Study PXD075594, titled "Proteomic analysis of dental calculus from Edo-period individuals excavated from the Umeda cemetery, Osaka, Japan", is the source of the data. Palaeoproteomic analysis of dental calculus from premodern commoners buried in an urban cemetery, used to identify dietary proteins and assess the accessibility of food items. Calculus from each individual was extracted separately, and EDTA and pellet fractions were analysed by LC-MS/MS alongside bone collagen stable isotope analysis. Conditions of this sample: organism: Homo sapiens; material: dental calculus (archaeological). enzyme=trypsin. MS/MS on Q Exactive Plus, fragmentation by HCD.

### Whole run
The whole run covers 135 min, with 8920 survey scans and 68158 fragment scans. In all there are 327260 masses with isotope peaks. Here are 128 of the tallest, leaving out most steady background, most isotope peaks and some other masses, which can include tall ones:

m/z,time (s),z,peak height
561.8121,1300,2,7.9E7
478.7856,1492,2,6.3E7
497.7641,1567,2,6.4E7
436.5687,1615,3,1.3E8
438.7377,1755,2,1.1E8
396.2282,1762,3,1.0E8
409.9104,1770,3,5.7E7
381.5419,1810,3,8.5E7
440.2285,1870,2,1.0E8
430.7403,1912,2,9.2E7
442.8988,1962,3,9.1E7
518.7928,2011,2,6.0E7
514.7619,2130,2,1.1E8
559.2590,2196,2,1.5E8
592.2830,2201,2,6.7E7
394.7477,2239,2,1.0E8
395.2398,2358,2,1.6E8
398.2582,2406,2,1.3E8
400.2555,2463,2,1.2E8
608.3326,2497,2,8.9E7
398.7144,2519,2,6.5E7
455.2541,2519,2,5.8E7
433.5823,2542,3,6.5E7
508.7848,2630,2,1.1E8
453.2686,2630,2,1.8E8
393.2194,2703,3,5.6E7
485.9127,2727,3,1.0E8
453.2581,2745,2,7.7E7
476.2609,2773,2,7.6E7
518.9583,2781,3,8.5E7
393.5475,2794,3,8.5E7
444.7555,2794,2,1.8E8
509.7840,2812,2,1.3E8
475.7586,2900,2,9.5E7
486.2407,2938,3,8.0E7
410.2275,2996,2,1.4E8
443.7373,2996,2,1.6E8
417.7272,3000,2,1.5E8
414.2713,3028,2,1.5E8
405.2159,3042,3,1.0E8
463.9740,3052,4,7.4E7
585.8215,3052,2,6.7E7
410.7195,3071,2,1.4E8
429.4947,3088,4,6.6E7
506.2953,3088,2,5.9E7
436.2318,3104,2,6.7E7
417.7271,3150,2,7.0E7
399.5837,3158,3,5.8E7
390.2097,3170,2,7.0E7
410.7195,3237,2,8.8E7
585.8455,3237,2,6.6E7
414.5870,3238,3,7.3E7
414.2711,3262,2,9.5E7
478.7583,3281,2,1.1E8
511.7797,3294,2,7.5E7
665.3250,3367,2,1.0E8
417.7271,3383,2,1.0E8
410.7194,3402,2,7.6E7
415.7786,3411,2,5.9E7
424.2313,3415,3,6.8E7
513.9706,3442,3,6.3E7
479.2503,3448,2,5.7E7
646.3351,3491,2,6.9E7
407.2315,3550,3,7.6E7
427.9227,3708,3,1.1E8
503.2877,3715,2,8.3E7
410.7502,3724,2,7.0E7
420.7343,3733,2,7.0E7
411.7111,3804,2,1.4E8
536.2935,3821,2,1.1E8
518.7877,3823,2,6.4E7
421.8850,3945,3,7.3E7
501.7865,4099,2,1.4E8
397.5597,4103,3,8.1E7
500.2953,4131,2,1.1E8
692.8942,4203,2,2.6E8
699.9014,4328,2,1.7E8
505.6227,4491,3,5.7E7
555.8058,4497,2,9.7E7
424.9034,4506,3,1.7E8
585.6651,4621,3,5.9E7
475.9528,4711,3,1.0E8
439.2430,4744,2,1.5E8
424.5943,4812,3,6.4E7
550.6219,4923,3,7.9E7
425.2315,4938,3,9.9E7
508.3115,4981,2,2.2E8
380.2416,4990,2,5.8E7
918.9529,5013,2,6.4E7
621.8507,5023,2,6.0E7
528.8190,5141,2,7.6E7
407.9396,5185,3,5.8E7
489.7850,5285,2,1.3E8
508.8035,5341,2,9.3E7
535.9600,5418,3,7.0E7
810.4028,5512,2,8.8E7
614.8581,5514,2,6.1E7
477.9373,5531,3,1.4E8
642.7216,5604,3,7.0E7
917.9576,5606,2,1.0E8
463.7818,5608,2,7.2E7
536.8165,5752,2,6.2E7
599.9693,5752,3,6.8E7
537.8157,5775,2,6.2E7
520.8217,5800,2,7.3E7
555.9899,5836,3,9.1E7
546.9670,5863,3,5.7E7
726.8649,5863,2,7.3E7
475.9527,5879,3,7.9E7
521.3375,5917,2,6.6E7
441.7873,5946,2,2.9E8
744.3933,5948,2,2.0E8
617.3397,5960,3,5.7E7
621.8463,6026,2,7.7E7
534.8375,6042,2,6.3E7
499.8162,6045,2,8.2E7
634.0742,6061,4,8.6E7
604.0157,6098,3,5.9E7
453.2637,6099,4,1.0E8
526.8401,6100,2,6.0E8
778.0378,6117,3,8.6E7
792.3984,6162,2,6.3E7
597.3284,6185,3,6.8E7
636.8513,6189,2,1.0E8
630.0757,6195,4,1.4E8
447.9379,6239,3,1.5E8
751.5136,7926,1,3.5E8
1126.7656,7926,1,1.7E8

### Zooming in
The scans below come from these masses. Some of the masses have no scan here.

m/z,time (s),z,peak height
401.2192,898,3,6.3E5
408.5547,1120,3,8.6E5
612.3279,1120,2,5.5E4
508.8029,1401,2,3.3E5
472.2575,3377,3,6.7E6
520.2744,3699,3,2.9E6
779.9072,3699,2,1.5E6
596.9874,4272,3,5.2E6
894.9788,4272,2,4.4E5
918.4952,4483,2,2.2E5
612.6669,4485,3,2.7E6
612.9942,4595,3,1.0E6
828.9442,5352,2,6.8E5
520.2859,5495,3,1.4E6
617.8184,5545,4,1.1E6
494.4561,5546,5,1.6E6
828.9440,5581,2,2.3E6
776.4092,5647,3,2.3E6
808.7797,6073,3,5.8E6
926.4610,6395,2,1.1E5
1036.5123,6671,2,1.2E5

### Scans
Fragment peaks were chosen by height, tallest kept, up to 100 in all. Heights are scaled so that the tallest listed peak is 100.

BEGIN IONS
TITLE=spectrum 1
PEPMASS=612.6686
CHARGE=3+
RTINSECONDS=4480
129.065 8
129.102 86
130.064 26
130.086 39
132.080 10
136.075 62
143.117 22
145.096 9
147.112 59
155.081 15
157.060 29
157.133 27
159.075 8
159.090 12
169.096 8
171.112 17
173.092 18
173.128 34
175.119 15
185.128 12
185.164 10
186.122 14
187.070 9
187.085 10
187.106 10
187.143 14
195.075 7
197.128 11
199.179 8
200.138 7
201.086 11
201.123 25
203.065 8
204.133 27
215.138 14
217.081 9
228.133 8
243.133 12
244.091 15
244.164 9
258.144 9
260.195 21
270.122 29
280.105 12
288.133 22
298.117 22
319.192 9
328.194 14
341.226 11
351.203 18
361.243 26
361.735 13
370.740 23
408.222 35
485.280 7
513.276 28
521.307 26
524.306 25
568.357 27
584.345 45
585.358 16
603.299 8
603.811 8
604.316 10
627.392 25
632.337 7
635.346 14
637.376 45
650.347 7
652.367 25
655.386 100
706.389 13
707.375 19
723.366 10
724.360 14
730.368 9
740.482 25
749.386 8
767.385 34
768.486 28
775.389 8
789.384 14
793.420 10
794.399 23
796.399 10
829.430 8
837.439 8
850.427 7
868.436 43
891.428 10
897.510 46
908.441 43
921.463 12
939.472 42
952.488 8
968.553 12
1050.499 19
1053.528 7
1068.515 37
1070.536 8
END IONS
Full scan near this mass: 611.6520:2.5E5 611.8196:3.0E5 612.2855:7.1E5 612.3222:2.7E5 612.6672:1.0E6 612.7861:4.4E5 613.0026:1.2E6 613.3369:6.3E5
Assignments:
mz,ion
147.11,y1 +K
260.20,y2 +L
361.24,y3 +T
524.31,y4 +Y
652.37,y5 +Q
767.39,y6 +D
868.44,y7 +T
939.47,y8 +A
1068.52,y9 +E
185.13,b2 +AL
341.23,b3 +R
568.36,b5 +VQ
655.39,b6 +S
328.19,b6 2+
897.51,b8 +IE
968.55,b9 +A
129.10,y1-H2O
130.09,y1-NH3
749.39,y6-H2O
850.43,y7-H2O
921.46,y8-H2O
1050.50,y9-H2O
637.38,b6-H2O
319.19,b6-H2O 2+
157.13,a2
627.39,a6
145.10,AT-CO internal
155.08,AT-H2O internal
173.09,AT internal
173.13,SI-CO internal
187.14,TL-CO internal
197.13,TL-H2O internal
200.14,VQ-CO internal
201.09,EA internal
201.12,SI internal
215.14,TL internal
217.08,TD internal
228.13,VQ internal
243.13,IE internal
244.09,DQ internal
136.08,imm Y
Potential peptides:
- ALRVQSIEATDQYTLK (high)

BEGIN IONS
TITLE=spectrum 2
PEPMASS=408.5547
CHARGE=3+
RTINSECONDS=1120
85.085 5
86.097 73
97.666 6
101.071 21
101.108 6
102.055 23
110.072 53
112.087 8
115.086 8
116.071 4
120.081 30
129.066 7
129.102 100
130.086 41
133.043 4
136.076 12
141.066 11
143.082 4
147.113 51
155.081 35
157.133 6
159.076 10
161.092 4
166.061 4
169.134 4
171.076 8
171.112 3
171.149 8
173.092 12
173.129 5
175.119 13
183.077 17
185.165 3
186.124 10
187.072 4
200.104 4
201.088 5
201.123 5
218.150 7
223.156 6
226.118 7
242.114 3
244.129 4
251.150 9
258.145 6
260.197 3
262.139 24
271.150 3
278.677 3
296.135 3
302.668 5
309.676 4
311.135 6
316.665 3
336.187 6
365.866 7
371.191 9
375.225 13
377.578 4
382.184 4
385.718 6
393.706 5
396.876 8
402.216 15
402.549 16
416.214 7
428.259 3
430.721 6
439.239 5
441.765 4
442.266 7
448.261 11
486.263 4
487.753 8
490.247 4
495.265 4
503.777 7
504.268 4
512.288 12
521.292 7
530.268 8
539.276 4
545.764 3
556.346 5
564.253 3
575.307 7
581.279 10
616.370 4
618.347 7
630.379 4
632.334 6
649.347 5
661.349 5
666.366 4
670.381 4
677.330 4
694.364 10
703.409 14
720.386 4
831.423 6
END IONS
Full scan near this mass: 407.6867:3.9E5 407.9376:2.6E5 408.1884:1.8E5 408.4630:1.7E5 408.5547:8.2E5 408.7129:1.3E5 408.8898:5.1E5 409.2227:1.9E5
Assignments:
mz,ion
147.11,y1 +K
262.14,y2 +D
375.23,y3 +I
512.29,y4 +H
448.26,y7 2+ +NRL
201.09,b2 +EA
539.28,b9 2+
129.10,y1-H2O
130.09,y1-NH3
244.13,y2-H2O
503.78,y8-NH3 2+
183.08,b2-H2O
311.14,b3-H2O
581.28,b5-H2O
694.36,b6-H2O
831.42,b7-H2O
416.21,b7-H2O 2+
530.27,b9-H2O 2+
102.06,a1
173.09,a2
402.55,prec-H2O 3+
200.10,AQ internal
223.16,LH-CO internal
251.15,LH internal
271.15,NR internal
521.29,NRLH internal
86.10,imm L/I
101.07,imm Q
101.11,imm K
110.07,imm H
112.09,imm R-NH3
Potential peptides:
- EAQNRLHIDK (fairly high)

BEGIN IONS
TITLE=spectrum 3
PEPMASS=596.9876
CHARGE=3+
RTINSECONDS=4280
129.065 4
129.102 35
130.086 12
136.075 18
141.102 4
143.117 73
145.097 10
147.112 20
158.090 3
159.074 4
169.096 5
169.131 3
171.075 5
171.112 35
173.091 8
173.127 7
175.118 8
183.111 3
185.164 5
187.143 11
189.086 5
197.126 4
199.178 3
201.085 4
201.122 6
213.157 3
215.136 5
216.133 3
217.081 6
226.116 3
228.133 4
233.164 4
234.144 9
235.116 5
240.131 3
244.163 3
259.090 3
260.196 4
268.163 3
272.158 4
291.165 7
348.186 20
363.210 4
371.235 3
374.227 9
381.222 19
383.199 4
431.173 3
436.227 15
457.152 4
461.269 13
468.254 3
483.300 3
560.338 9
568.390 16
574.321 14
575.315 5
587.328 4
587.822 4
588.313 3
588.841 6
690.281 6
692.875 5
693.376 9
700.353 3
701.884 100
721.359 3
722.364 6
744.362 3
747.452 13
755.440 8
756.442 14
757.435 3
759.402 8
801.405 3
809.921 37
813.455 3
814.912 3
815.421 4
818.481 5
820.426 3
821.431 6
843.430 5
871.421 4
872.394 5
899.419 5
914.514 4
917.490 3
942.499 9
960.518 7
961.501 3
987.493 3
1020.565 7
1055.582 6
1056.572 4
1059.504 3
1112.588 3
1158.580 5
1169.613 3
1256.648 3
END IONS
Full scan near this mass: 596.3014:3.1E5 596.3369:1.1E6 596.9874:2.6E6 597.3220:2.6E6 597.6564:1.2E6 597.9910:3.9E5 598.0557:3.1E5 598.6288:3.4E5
Assignments:
mz,ion
147.11,y1 +K
381.22,y3 +PH
747.45,y7
374.23,y7 2+
818.48,y8 +A
173.09,b2 +TA
431.17,b4 +EE
872.39,b9
129.10,y1-H2O
130.09,y1-NH3
363.21,y3-H2O
145.10,a2
Potential peptides:
- TAEEIAAEGVAPAVVPHK (fairly high)

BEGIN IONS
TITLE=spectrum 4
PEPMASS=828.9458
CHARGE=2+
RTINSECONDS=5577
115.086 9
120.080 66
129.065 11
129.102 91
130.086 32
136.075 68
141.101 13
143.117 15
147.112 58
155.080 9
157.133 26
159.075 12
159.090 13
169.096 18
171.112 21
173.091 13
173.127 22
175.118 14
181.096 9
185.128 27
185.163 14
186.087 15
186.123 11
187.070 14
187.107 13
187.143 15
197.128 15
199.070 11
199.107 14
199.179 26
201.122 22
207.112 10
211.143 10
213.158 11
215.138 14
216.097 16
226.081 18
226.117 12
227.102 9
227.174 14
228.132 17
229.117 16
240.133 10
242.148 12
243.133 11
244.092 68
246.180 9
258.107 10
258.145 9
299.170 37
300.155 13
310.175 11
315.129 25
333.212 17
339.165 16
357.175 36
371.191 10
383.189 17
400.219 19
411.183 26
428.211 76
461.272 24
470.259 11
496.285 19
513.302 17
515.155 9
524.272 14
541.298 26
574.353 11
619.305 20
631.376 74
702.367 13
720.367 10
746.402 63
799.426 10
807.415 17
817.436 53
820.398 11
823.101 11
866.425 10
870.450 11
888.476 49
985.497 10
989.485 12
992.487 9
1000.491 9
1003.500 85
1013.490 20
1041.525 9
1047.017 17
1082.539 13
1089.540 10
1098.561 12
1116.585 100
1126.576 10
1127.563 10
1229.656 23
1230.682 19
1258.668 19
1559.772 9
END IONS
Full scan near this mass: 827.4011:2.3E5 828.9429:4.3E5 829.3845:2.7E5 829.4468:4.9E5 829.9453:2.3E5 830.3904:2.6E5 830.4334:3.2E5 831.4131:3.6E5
Assignments:
mz,ion
147.11,y1 +K
246.18,y2 +V
333.21,y3 +S
461.27,y5 +GA
574.35,y6 +L
631.38,y7 +G
746.40,y8 +N(+0.98)
817.44,y9 +A
888.48,y10 +A
1003.50,y11 +D
1116.59,y12 +L
185.13,b2 +LA
299.17,b3 +N
428.21,b4 +E
541.30,b5 +L
129.10,y1-H2O
130.09,y1-NH3
799.43,y9-H2O
400.22,y9-H2O 2+
985.50,y11-H2O
411.18,b4-NH3
524.27,b5-NH3
157.13,a2
513.30,a5
129.07,GA internal
143.12,GL-CO internal
159.08,AS internal
169.10,SV-H2O internal
171.11,GL internal
186.09,AN internal
187.07,DA internal
187.11,SV internal
199.18,LL-CO internal
201.12,LD-CO internal
215.14,EL-CO internal
216.10,GAS internal
226.08,NE-H2O internal
227.17,LL internal
228.13,GLG internal
229.12,LD internal
240.13,ASV-H2O internal
242.15,LGA internal
243.13,EL internal
244.09,NE internal
258.11,DAA internal
258.15,ASV internal
300.16,LDA internal
315.13,ANE internal
339.17,NEL-H2O internal
357.18,NEL internal
371.19,LDAA internal
470.26,NELL internal
Potential peptides:
- LANELLDAAN(+0.98)GLGASVK (low)
- LANEILDAAN(+0.98)GLGASVK (low)
Mass alone cannot separate the I and L versions.

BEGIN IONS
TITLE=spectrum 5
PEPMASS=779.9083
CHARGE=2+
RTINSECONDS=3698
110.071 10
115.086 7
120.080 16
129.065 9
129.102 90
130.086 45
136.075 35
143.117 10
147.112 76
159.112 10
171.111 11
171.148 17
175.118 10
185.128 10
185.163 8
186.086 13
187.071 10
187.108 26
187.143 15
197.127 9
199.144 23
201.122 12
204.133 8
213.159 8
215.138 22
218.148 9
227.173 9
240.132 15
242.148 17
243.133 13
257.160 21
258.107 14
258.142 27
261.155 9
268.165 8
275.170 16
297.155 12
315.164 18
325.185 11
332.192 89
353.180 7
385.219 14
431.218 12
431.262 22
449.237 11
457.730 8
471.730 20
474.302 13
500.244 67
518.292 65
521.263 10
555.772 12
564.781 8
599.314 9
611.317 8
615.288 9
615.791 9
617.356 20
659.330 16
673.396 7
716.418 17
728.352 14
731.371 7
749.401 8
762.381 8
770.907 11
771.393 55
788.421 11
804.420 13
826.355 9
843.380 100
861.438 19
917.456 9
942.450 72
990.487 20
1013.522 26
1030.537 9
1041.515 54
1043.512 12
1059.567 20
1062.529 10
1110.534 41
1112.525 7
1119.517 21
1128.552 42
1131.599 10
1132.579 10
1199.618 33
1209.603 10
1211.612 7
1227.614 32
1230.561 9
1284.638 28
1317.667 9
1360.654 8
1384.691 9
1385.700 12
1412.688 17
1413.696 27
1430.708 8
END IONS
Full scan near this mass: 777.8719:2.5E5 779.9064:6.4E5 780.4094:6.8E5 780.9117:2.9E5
Assignments:
mz,ion
147.11,y1 +K
275.17,y2 +Q
332.19,y3 +G
431.26,y4 +V
518.29,y5 +S
617.36,y6 +V
716.42,y7 +V
1059.57,y10 +VED
385.22,b3 +RVE
500.24,b4 +D
599.31,b5 +V
728.35,b6 +E
843.38,b7 +D
942.45,b8 +V
471.73,b8 2+
1041.52,b9 +V
521.26,b9 2+
1128.55,b10 +S
564.78,b10 2+
1227.61,b11 +V
1284.64,b12 +G
1412.69,b13 +Q
129.10,y1-H2O
130.09,y1-NH3
257.16,y2-H2O
258.14,y2-NH3
315.16,y3-NH3
1384.69,y13-H2O
826.36,b7-NH3
1110.53,b10-H2O
555.77,b10-H2O 2+
1209.60,b11-H2O
1013.52,a9
1199.62,a11
770.91,prec-H2O 2+
771.39,prec-NH3 2+
159.11,VS-CO internal
171.15,VV-CO internal
186.09,GQ internal
187.11,VS internal
199.14,VV internal
1385.70,y13-H2O isotope
1413.70,b13 isotope
Potential peptides:
- RVEDVEDVVSVGQK (high)

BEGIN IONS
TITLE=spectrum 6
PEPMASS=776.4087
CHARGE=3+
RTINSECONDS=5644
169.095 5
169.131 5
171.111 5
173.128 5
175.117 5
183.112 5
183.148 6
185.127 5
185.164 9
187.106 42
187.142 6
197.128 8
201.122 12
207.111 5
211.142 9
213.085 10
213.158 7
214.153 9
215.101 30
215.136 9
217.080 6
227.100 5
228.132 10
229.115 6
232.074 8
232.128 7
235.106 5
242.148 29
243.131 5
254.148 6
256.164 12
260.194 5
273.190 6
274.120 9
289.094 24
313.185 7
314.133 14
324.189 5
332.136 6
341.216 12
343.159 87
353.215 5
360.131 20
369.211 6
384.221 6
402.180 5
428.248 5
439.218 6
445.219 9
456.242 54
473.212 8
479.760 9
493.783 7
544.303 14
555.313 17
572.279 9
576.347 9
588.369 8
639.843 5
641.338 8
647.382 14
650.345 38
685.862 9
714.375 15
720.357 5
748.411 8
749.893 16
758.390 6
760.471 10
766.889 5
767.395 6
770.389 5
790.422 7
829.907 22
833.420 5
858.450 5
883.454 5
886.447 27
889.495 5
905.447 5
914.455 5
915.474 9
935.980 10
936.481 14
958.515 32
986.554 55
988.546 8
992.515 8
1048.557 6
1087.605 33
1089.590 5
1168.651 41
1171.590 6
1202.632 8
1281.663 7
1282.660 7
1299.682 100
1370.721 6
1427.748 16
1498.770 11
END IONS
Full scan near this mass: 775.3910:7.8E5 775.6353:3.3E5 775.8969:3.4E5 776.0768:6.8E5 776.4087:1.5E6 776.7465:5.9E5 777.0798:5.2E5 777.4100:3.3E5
Assignments:
mz,ion
576.35,y5
647.38,y6 +A
324.19,y6 2+
760.47,y7 +I
889.50,y8 +E
986.55,y9 +P
493.78,y9 2+
1087.61,y10 +T
544.30,y10 2+
1202.63,y11 +D
1299.68,y12 +P
650.35,y12 2+
1370.72,y13 +A
685.86,y13 2+
1427.75,y14 +G
714.38,y14 2+
1498.77,y15 +A
749.89,y15 2+
829.91,y16 2+ +C(+57.02)
886.45,y17 2+ +L
935.98,y18 2+ +V
992.52,y19 2+ +L
215.10,b2 +DV
343.16,b3 +Q
456.24,b4 +L
555.31,b5 +V
1281.66,y12-H2O
1282.66,y12-NH3
641.34,y12-H2O 2+
439.22,b4-NH3
187.11,a2
428.25,a4
770.39,prec-NH3 3+
169.10,AP internal
185.13,IA internal
185.16,LV-CO internal
213.09,PD internal
213.16,LV internal
214.15,QL-CO internal
215.14,EI-CO internal
217.08,DT internal
227.10,PE internal
228.13,VQ internal
232.07,C(+57.02)A internal
242.15,QL internal
243.13,EI internal
256.16,IAA internal
274.12,LC(+57.02) internal
289.09,C(+57.02)AG internal
314.13,PDT internal
341.22,VQL internal
360.13,C(+57.02)AGA internal
402.18,LC(+57.02)AG internal
936.48,y18 2+ isotope
Potential peptides:
- DVQLVLC(+57.02)AGAPDTPEIAARTTK with an M+1 precursor (high)

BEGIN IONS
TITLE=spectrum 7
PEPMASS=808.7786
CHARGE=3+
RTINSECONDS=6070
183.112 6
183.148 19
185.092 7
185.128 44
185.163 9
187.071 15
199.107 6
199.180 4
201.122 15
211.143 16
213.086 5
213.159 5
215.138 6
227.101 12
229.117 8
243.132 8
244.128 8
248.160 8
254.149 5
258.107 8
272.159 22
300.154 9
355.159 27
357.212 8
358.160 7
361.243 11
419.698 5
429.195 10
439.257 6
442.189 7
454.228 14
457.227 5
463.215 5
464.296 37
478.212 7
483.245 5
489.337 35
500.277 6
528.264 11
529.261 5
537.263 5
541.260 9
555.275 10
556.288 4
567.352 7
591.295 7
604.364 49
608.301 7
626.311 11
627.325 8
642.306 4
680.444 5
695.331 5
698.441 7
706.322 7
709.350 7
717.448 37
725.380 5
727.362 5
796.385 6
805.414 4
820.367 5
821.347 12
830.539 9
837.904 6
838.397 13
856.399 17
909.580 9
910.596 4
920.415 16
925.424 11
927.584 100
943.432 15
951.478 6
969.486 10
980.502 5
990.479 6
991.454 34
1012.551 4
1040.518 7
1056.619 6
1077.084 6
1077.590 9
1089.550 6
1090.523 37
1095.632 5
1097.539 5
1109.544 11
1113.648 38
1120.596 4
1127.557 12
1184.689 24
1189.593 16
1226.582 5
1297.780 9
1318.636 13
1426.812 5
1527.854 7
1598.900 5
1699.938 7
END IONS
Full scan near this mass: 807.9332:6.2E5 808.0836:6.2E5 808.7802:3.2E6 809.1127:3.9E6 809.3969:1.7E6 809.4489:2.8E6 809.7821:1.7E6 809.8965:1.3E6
Assignments: none made
Potential peptides: unassigned

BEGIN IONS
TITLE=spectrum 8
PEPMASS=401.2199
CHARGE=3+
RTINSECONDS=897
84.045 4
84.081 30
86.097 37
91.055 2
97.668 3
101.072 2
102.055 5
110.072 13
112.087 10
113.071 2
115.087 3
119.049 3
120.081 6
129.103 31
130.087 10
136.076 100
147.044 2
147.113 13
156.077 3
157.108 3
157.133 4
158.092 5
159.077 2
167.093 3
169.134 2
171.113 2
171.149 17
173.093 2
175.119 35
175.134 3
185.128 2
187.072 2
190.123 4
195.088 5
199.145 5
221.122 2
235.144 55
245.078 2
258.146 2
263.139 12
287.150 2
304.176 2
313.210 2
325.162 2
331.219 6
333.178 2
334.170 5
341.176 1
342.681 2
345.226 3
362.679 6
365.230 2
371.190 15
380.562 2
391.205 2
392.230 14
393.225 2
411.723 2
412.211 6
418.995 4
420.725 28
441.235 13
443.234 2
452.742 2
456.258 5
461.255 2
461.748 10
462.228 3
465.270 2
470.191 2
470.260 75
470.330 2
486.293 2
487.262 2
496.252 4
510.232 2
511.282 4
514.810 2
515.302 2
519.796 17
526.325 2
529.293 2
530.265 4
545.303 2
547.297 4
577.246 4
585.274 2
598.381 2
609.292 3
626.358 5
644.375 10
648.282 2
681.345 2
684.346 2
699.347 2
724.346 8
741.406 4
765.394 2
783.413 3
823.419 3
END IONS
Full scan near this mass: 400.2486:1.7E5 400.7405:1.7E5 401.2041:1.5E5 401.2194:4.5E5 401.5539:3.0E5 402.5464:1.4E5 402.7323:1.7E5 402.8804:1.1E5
Assignments:
mz,ion
175.12,y1 +R
331.22,y2 +R
547.30,y4 +SE
684.35,y5 +H
342.68,y5 2+
371.19,y6 2+ +G
420.73,y7 2+ +V
470.26,y8 2+ +V
519.80,y9 2+ +V
263.14,b2 +YV
157.11,y1-H2O
158.09,y1-NH3
313.21,y2-H2O
443.23,y3-NH3
530.27,y4-NH3
334.17,y5-NH3 2+
724.35,y6-NH3
362.68,y6-NH3 2+
823.42,y7-NH3
411.72,y7-H2O 2+
412.21,y7-NH3 2+
461.26,y8-H2O 2+
461.75,y8-NH3 2+
511.28,y9-NH3 2+
235.14,a2
167.09,GH-CO internal
171.15,VV-CO internal
195.09,GH internal
199.15,VV internal
393.23,VVGH internal
84.05,imm E-H2O
102.06,imm E
110.07,imm H
112.09,imm R-NH3
136.08,imm Y
Potential peptides:
- YVVVGHSERR (high)

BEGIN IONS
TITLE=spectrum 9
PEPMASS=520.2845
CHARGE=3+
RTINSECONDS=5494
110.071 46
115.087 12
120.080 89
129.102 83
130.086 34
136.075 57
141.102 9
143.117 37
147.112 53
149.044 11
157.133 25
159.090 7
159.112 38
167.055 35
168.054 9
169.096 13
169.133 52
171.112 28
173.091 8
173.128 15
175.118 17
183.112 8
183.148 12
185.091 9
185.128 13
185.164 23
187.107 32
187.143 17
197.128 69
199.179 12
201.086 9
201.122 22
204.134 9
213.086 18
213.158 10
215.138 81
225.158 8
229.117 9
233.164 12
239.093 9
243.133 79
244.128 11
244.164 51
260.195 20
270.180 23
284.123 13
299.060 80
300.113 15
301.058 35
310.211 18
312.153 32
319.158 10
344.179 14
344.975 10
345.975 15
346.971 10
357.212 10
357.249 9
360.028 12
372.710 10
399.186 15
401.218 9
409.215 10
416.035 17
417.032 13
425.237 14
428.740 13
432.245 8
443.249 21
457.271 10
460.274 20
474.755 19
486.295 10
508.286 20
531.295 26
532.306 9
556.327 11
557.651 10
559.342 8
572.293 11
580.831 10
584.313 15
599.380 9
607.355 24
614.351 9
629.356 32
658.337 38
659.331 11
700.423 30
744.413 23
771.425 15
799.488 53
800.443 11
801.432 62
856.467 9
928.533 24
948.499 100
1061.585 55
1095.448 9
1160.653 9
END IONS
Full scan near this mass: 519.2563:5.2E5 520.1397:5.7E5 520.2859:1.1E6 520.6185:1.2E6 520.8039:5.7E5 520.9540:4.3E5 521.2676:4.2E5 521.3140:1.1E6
Assignments:
mz,ion
409.22,y3 +RAY
508.29,y4 +V
607.36,y5 +V
744.41,y6 +H
372.71,y6 2+
801.43,y7 +G
401.22,y7 2+
948.50,y8 +F
474.76,y8 2+
1061.59,y9 +I
531.30,y9 2+
1160.65,y10 +V
580.83,y10 2+
629.36,y11 2+ +P
187.11,b2 +VS
399.19,b4 +DP
169.10,b2-H2O
284.12,b3-H2O
159.11,a2
310.21,PVI internal
312.15,DPV internal
425.24,DPVI internal
110.07,imm H
120.08,imm F
136.08,imm Y
Potential peptides:
- VSDPVIFGHVVRAY (high)

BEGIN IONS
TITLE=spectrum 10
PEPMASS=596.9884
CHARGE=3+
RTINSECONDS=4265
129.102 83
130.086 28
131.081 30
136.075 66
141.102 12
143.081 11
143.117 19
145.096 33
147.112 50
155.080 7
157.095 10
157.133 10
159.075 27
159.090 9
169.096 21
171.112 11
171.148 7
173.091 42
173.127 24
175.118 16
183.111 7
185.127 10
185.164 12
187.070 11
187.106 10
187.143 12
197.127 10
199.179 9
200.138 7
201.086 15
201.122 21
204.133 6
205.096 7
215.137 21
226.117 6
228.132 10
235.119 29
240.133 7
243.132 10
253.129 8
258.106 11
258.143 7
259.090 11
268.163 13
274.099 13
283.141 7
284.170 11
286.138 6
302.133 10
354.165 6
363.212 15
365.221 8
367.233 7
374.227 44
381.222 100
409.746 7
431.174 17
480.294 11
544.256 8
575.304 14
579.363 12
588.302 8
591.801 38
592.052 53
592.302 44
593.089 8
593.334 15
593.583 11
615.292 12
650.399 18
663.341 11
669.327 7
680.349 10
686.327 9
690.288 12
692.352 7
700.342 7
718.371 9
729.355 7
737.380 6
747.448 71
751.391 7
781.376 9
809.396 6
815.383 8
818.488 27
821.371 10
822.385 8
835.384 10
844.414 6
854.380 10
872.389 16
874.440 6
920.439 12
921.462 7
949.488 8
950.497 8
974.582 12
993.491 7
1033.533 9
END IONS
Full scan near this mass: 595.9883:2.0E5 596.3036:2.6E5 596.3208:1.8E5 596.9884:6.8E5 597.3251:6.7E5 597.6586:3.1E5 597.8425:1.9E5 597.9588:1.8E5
Same precursor as scan 3 and at about the same time. Recurring here: that scan's b2, b4, b9, y1, y3, y7, y7 2+ and y8.
Assignments:
mz,ion
147.11,y1 +K
284.17,y2 +H
381.22,y3 +P
480.29,y4 +V
579.36,y5 +V
650.40,y6 +A
747.45,y7 +P
374.23,y7 2+
818.49,y8 +A
409.75,y8 2+
974.58,y10 +GV
173.09,b2 +TA
302.13,b3 +E
431.17,b4 +E
544.26,b5 +I
615.29,b6 +A
686.33,b7 +A
815.38,b8 +E
872.39,b9 +G
129.10,y1-H2O
130.09,y1-NH3
363.21,y3-H2O
155.08,b2-H2O
854.38,b9-H2O
145.10,a2
228.13,GVA internal
240.13,APA internal
258.11,AEG internal
268.16,VAP internal
286.14,EGV internal
367.23,PAVV internal
Potential peptides:
- TAEEIAAEGVAPAVVPHK (high)

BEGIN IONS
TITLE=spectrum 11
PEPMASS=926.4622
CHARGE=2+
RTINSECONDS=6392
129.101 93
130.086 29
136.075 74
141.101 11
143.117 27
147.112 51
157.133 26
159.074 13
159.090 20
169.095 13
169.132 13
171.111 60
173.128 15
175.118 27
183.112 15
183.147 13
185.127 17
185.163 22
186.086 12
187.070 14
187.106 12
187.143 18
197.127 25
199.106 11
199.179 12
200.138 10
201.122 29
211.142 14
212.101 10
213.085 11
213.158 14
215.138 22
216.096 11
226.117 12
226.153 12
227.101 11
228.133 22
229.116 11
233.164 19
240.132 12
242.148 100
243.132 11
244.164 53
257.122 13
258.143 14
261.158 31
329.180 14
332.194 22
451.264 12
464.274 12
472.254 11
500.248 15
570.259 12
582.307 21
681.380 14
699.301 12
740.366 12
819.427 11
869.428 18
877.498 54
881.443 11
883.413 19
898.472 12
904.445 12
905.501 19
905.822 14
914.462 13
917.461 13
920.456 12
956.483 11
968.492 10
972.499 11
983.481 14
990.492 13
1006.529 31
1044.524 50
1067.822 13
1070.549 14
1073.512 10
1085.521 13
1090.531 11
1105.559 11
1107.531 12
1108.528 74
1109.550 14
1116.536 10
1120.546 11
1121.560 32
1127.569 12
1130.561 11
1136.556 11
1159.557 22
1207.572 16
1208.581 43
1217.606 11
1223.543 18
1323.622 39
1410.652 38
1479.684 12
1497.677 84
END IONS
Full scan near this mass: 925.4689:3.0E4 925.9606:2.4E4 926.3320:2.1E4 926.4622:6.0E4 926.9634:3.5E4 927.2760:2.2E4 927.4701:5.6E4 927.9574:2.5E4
Assignments:
mz,ion
175.12,y1 +R
451.26,y3 +YL
582.31,y4 +M
681.38,y5 +V
877.50,y7 +PV
1006.53,y8 +E
1121.56,y9 +D
1208.58,y10 +S
1323.62,y11 +D
1410.65,y12 +S
1497.68,y13 +S
171.11,b2 +GL
242.15,b3 +A
1479.68,y13-H2O
143.12,a2
917.46,prec-H2O 2+
136.08,imm Y
Potential peptides:
- GLAISSDSDEPVVMYLR (high)

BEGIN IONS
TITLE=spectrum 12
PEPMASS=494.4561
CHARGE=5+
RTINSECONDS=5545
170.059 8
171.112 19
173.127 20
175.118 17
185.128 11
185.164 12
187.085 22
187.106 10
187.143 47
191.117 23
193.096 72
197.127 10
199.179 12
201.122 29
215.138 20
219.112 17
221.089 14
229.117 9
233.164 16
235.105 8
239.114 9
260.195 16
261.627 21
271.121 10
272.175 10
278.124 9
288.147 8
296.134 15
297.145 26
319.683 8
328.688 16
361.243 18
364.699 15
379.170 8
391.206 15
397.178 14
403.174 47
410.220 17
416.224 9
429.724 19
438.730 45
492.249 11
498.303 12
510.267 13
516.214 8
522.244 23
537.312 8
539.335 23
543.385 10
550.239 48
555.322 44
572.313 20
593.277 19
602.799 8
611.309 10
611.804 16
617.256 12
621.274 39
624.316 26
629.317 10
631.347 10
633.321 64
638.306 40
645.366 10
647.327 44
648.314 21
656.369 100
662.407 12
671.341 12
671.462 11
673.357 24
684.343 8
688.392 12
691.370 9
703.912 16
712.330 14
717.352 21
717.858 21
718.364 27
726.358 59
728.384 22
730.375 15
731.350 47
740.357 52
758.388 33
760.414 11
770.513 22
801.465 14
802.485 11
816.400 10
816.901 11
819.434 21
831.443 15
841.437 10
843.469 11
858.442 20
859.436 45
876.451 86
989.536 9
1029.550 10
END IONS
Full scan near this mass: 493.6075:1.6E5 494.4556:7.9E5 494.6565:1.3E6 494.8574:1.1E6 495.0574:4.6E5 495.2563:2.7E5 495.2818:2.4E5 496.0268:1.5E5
Assignments:
mz,ion
260.20,y2 +IK
361.24,y3 +T
498.30,y4 +H
555.32,y5 +G
656.37,y6 +T
328.69,y6 2+
819.43,y7 +Y
410.22,y7 2+
876.45,y8 +G
438.73,y8 2+
989.54,y9 +L
416.22,y11 3+ +AW
288.15,b2 +MR
403.17,b3 +D
550.24,b4 +F
621.27,b5 +A
611.80,b11 2+
647.33,b12 2+ +A
740.36,b13 2+ +W
537.31,y5-H2O
319.68,y6-H2O 2+
858.44,y8-H2O
859.44,y8-NH3
429.72,y8-H2O 2+
271.12,b2-NH3
602.80,b11-H2O 2+
638.31,b12-H2O 2+
731.35,b13-H2O 2+
816.40,b15-H2O 2+
816.90,b15-NH3 2+
522.24,a4
171.11,LG internal
173.13,SL-CO internal
187.14,TI-CO internal
191.12,FA-CO internal
193.10,GY-CO internal
197.13,TI-H2O internal
201.12,SL internal
215.14,TI internal
219.11,FA internal
221.09,GY internal
239.11,HT internal
278.12,TGH-H2O internal
296.13,TGH internal
397.18,TGHT internal
Potential peptides:
- MRDFATSLRSGAWLGYTGHTIK (high)

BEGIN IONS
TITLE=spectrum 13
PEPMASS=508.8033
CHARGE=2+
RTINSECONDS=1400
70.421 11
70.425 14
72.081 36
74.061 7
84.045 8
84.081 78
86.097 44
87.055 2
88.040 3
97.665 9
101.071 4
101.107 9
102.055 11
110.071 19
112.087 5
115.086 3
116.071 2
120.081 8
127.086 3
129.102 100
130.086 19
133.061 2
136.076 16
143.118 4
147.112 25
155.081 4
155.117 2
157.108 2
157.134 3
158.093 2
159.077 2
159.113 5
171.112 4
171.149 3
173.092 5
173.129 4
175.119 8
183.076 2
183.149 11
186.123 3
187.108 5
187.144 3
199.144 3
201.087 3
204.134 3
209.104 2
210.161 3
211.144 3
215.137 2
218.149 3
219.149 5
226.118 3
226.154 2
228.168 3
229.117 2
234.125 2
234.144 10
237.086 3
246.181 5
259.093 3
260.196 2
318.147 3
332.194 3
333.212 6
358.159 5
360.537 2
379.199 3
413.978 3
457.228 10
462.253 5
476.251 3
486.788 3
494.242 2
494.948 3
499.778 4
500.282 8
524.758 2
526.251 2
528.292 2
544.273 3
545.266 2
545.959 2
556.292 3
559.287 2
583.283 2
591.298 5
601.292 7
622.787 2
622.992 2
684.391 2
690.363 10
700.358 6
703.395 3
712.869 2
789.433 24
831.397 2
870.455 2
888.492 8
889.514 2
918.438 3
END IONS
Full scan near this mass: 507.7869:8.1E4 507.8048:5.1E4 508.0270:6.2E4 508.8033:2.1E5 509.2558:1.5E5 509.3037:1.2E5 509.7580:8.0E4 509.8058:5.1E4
Assignments:
mz,ion
147.11,y1 +K
234.14,y2 +S
333.21,y3 +V
462.25,y4 +E
591.30,y5 +E
690.36,y6 +V
789.43,y7 +V
888.49,y8 +V
228.17,b2 +KV
684.39,b6
129.10,y1-H2O
130.09,y1-NH3
210.16,b2-H2O
211.14,b2-NH3
101.11,a1
358.16,VEE internal
457.23,VVEE internal
72.08,imm V
84.05,imm E-H2O
84.08,imm K-NH3
102.06,imm E
Potential peptides:
- KVVVEEVSK (high)

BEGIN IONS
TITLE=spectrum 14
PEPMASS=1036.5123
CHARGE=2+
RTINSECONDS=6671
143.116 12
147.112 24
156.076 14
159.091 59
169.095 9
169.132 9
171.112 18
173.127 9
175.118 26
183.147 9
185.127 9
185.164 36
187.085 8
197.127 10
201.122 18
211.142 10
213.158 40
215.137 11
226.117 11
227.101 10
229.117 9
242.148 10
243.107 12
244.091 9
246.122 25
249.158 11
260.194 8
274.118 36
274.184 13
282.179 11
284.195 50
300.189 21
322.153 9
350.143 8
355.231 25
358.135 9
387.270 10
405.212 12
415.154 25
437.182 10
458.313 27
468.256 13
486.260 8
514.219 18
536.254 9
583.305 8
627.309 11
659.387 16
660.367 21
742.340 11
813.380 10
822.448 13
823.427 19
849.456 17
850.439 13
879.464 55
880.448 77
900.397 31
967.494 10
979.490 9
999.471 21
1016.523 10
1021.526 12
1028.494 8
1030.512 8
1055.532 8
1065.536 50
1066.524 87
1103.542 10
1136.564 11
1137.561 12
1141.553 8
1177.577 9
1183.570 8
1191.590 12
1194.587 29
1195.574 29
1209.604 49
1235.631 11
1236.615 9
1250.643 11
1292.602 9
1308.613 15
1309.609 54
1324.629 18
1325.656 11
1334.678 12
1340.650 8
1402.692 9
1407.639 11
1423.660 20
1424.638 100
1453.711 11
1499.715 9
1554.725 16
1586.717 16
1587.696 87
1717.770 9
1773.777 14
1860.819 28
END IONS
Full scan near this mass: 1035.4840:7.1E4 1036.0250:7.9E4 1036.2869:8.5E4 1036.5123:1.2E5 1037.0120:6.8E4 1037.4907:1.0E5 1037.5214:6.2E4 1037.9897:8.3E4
Assignments:
mz,ion
156.08,y1 +H
243.11,y2 +S
358.14,y3 +D
415.15,y4 +G
514.22,y5 +V
627.31,y6 +I
742.34,y7 +D
813.38,y8 +A
900.40,y9 +S
999.47,y10 +V
1209.60,y12 +PI
1324.63,y13 +D
1554.73,y15 +TE
1717.77,y16 +Y
171.11,b2 +GI
284.20,b3 +L
355.23,b4 +A
1191.59,y12-H2O
1055.53,b10-H2O
143.12,a2
Potential peptides:
- GILAYTEDPIVSADIVGDSH (high)

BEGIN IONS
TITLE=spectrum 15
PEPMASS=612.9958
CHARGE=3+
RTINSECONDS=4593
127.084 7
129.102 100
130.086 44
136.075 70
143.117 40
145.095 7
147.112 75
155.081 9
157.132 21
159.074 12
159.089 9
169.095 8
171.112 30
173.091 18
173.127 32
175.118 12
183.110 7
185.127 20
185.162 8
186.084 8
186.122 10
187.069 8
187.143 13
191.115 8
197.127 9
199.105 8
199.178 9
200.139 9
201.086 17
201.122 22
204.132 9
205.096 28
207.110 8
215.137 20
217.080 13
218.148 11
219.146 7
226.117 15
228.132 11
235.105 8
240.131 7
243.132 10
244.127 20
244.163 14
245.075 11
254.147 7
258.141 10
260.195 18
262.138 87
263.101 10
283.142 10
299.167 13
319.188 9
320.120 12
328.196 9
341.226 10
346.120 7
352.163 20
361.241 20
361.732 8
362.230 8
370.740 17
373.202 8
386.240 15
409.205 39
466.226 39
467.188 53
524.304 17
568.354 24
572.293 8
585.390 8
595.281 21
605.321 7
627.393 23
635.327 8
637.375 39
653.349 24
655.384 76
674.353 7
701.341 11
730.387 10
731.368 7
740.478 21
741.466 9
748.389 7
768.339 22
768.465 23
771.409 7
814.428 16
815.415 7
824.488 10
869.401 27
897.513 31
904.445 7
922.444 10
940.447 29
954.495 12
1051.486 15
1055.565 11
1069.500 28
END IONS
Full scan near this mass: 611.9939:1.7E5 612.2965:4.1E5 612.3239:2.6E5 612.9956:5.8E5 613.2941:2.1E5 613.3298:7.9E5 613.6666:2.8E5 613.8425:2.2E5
Against scan 1, this peptide measures about 0.98 Da heavier. The peaks in common include that scan's b5, b6, b6 2+, b8, y1, y2, y3 and y4. Shifted by that mass: that scan's y5 to 653.35, y8 to 940.45, y9 to 1069.50.
Assignments:
mz,ion
147.11,y1 +K
260.20,y2 +L
361.24,y3 +T
524.30,y4 +Y
653.35,y5 +Q(+0.98)
940.45,y8 +ATD
1069.50,y9 +E
185.13,b2 +AL
341.23,b3 +R
568.35,b5 +VQ
655.38,b6 +S
328.20,b6 2+
768.47,b7 +I
897.51,b8 +E
129.10,y1-H2O
130.09,y1-NH3
254.15,y4-NH3 2+
635.33,y5-H2O
922.44,y8-H2O
1051.49,y9-H2O
637.38,b6-H2O
319.19,b6-H2O 2+
157.13,a2
627.39,a6
346.12,TDQ(+0.98) internal
136.08,imm Y
Potential peptides:
- ALRVQSIEATDQ(+0.98)YTLK (high)

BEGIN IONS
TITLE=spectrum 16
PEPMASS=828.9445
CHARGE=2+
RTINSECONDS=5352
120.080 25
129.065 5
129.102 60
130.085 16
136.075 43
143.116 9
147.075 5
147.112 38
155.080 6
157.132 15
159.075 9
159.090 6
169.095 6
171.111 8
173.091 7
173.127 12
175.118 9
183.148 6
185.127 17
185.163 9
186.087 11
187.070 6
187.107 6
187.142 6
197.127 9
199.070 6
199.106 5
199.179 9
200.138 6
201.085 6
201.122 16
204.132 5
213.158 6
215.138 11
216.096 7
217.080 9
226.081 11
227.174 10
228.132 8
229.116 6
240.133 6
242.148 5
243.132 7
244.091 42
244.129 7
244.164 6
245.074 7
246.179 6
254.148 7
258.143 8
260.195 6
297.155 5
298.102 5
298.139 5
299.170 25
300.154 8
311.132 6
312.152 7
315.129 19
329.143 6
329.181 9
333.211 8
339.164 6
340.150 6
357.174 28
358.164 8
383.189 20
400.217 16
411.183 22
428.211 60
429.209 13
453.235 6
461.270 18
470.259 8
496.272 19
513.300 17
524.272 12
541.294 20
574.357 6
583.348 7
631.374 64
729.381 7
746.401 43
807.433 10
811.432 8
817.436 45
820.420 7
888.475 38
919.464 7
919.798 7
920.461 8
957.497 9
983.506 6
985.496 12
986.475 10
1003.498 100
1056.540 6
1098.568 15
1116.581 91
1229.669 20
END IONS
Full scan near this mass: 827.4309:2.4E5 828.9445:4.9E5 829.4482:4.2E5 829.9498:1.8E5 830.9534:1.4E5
Assignments:
mz,ion
147.11,y1 +K
246.18,y2 +V
333.21,y3 +S
461.27,y5 +GA
574.36,y6 +L
631.37,y7 +G
746.40,y8 +N(+0.98)
817.44,y9 +A
888.48,y10 +A
1003.50,y11 +D
1116.58,y12 +L
1229.67,y13 +L
185.13,b2 +LA
299.17,b3 +N
428.21,b4 +E
541.29,b5 +L
129.10,y1-H2O
130.09,y1-NH3
400.22,y9-H2O 2+
985.50,y11-H2O
986.48,y11-NH3
1098.57,y12-H2O
411.18,b4-NH3
524.27,b5-NH3
157.13,a2
513.30,a5
820.42,prec-NH3 2+
129.07,GA internal
143.12,GL-CO internal
159.08,AS internal
169.10,SV-H2O internal
171.11,GL internal
186.09,AN internal
187.07,DA internal
187.11,SV internal
199.18,LL-CO internal
201.12,LD-CO internal
215.14,EL-CO internal
216.10,GAS internal
226.08,NE-H2O internal
227.17,LL internal
228.13,GLG internal
229.12,LD internal
240.13,ASV-H2O internal
242.15,LGA internal
243.13,EL internal
244.09,NE internal
258.14,ASV internal
300.15,LDA internal
315.13,ANE internal
329.18,LGAS internal
339.16,NEL-H2O internal
357.17,NEL internal
470.26,NELL internal
Potential peptides:
- LANELLDAAN(+0.98)GLGASVK (low)
- LANEILDAAN(+0.98)GLGASVK (low)
Mass alone cannot separate the I and L versions.

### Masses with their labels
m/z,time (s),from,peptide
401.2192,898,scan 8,YVVVGHSERR
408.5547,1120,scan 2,EAQNRLHIDK
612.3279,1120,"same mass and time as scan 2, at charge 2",EAQNRLHIDK
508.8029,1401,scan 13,KVVVEEVSK
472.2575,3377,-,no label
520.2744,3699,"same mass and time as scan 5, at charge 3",RVEDVEDVVSVGQK
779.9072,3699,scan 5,RVEDVEDVVSVGQK
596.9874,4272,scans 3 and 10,TAEEIAAEGVAPAVVPHK
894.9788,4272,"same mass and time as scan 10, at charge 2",TAEEIAAEGVAPAVVPHK
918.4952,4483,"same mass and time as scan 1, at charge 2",ALRVQSIEATDQYTLK
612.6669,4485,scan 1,ALRVQSIEATDQYTLK
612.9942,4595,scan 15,ALRVQSIEATDQ(+0.98)YTLK
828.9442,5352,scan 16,LANELLDAAN(+0.98)GLGASVK (I or L uncertain)
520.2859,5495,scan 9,VSDPVIFGHVVRAY
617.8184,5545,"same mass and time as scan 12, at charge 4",MRDFATSLRSGAWLGYTGHTIK
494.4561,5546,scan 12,MRDFATSLRSGAWLGYTGHTIK
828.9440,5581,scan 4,LANELLDAAN(+0.98)GLGASVK (I or L uncertain)
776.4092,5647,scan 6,DVQLVLC(+57.02)AGAPDTPEIAARTTK with an M+1 precursor
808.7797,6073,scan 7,no label
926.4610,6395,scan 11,GLAISSDSDEPVVMYLR
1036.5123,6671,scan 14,GILAYTEDPIVSADIVGDSH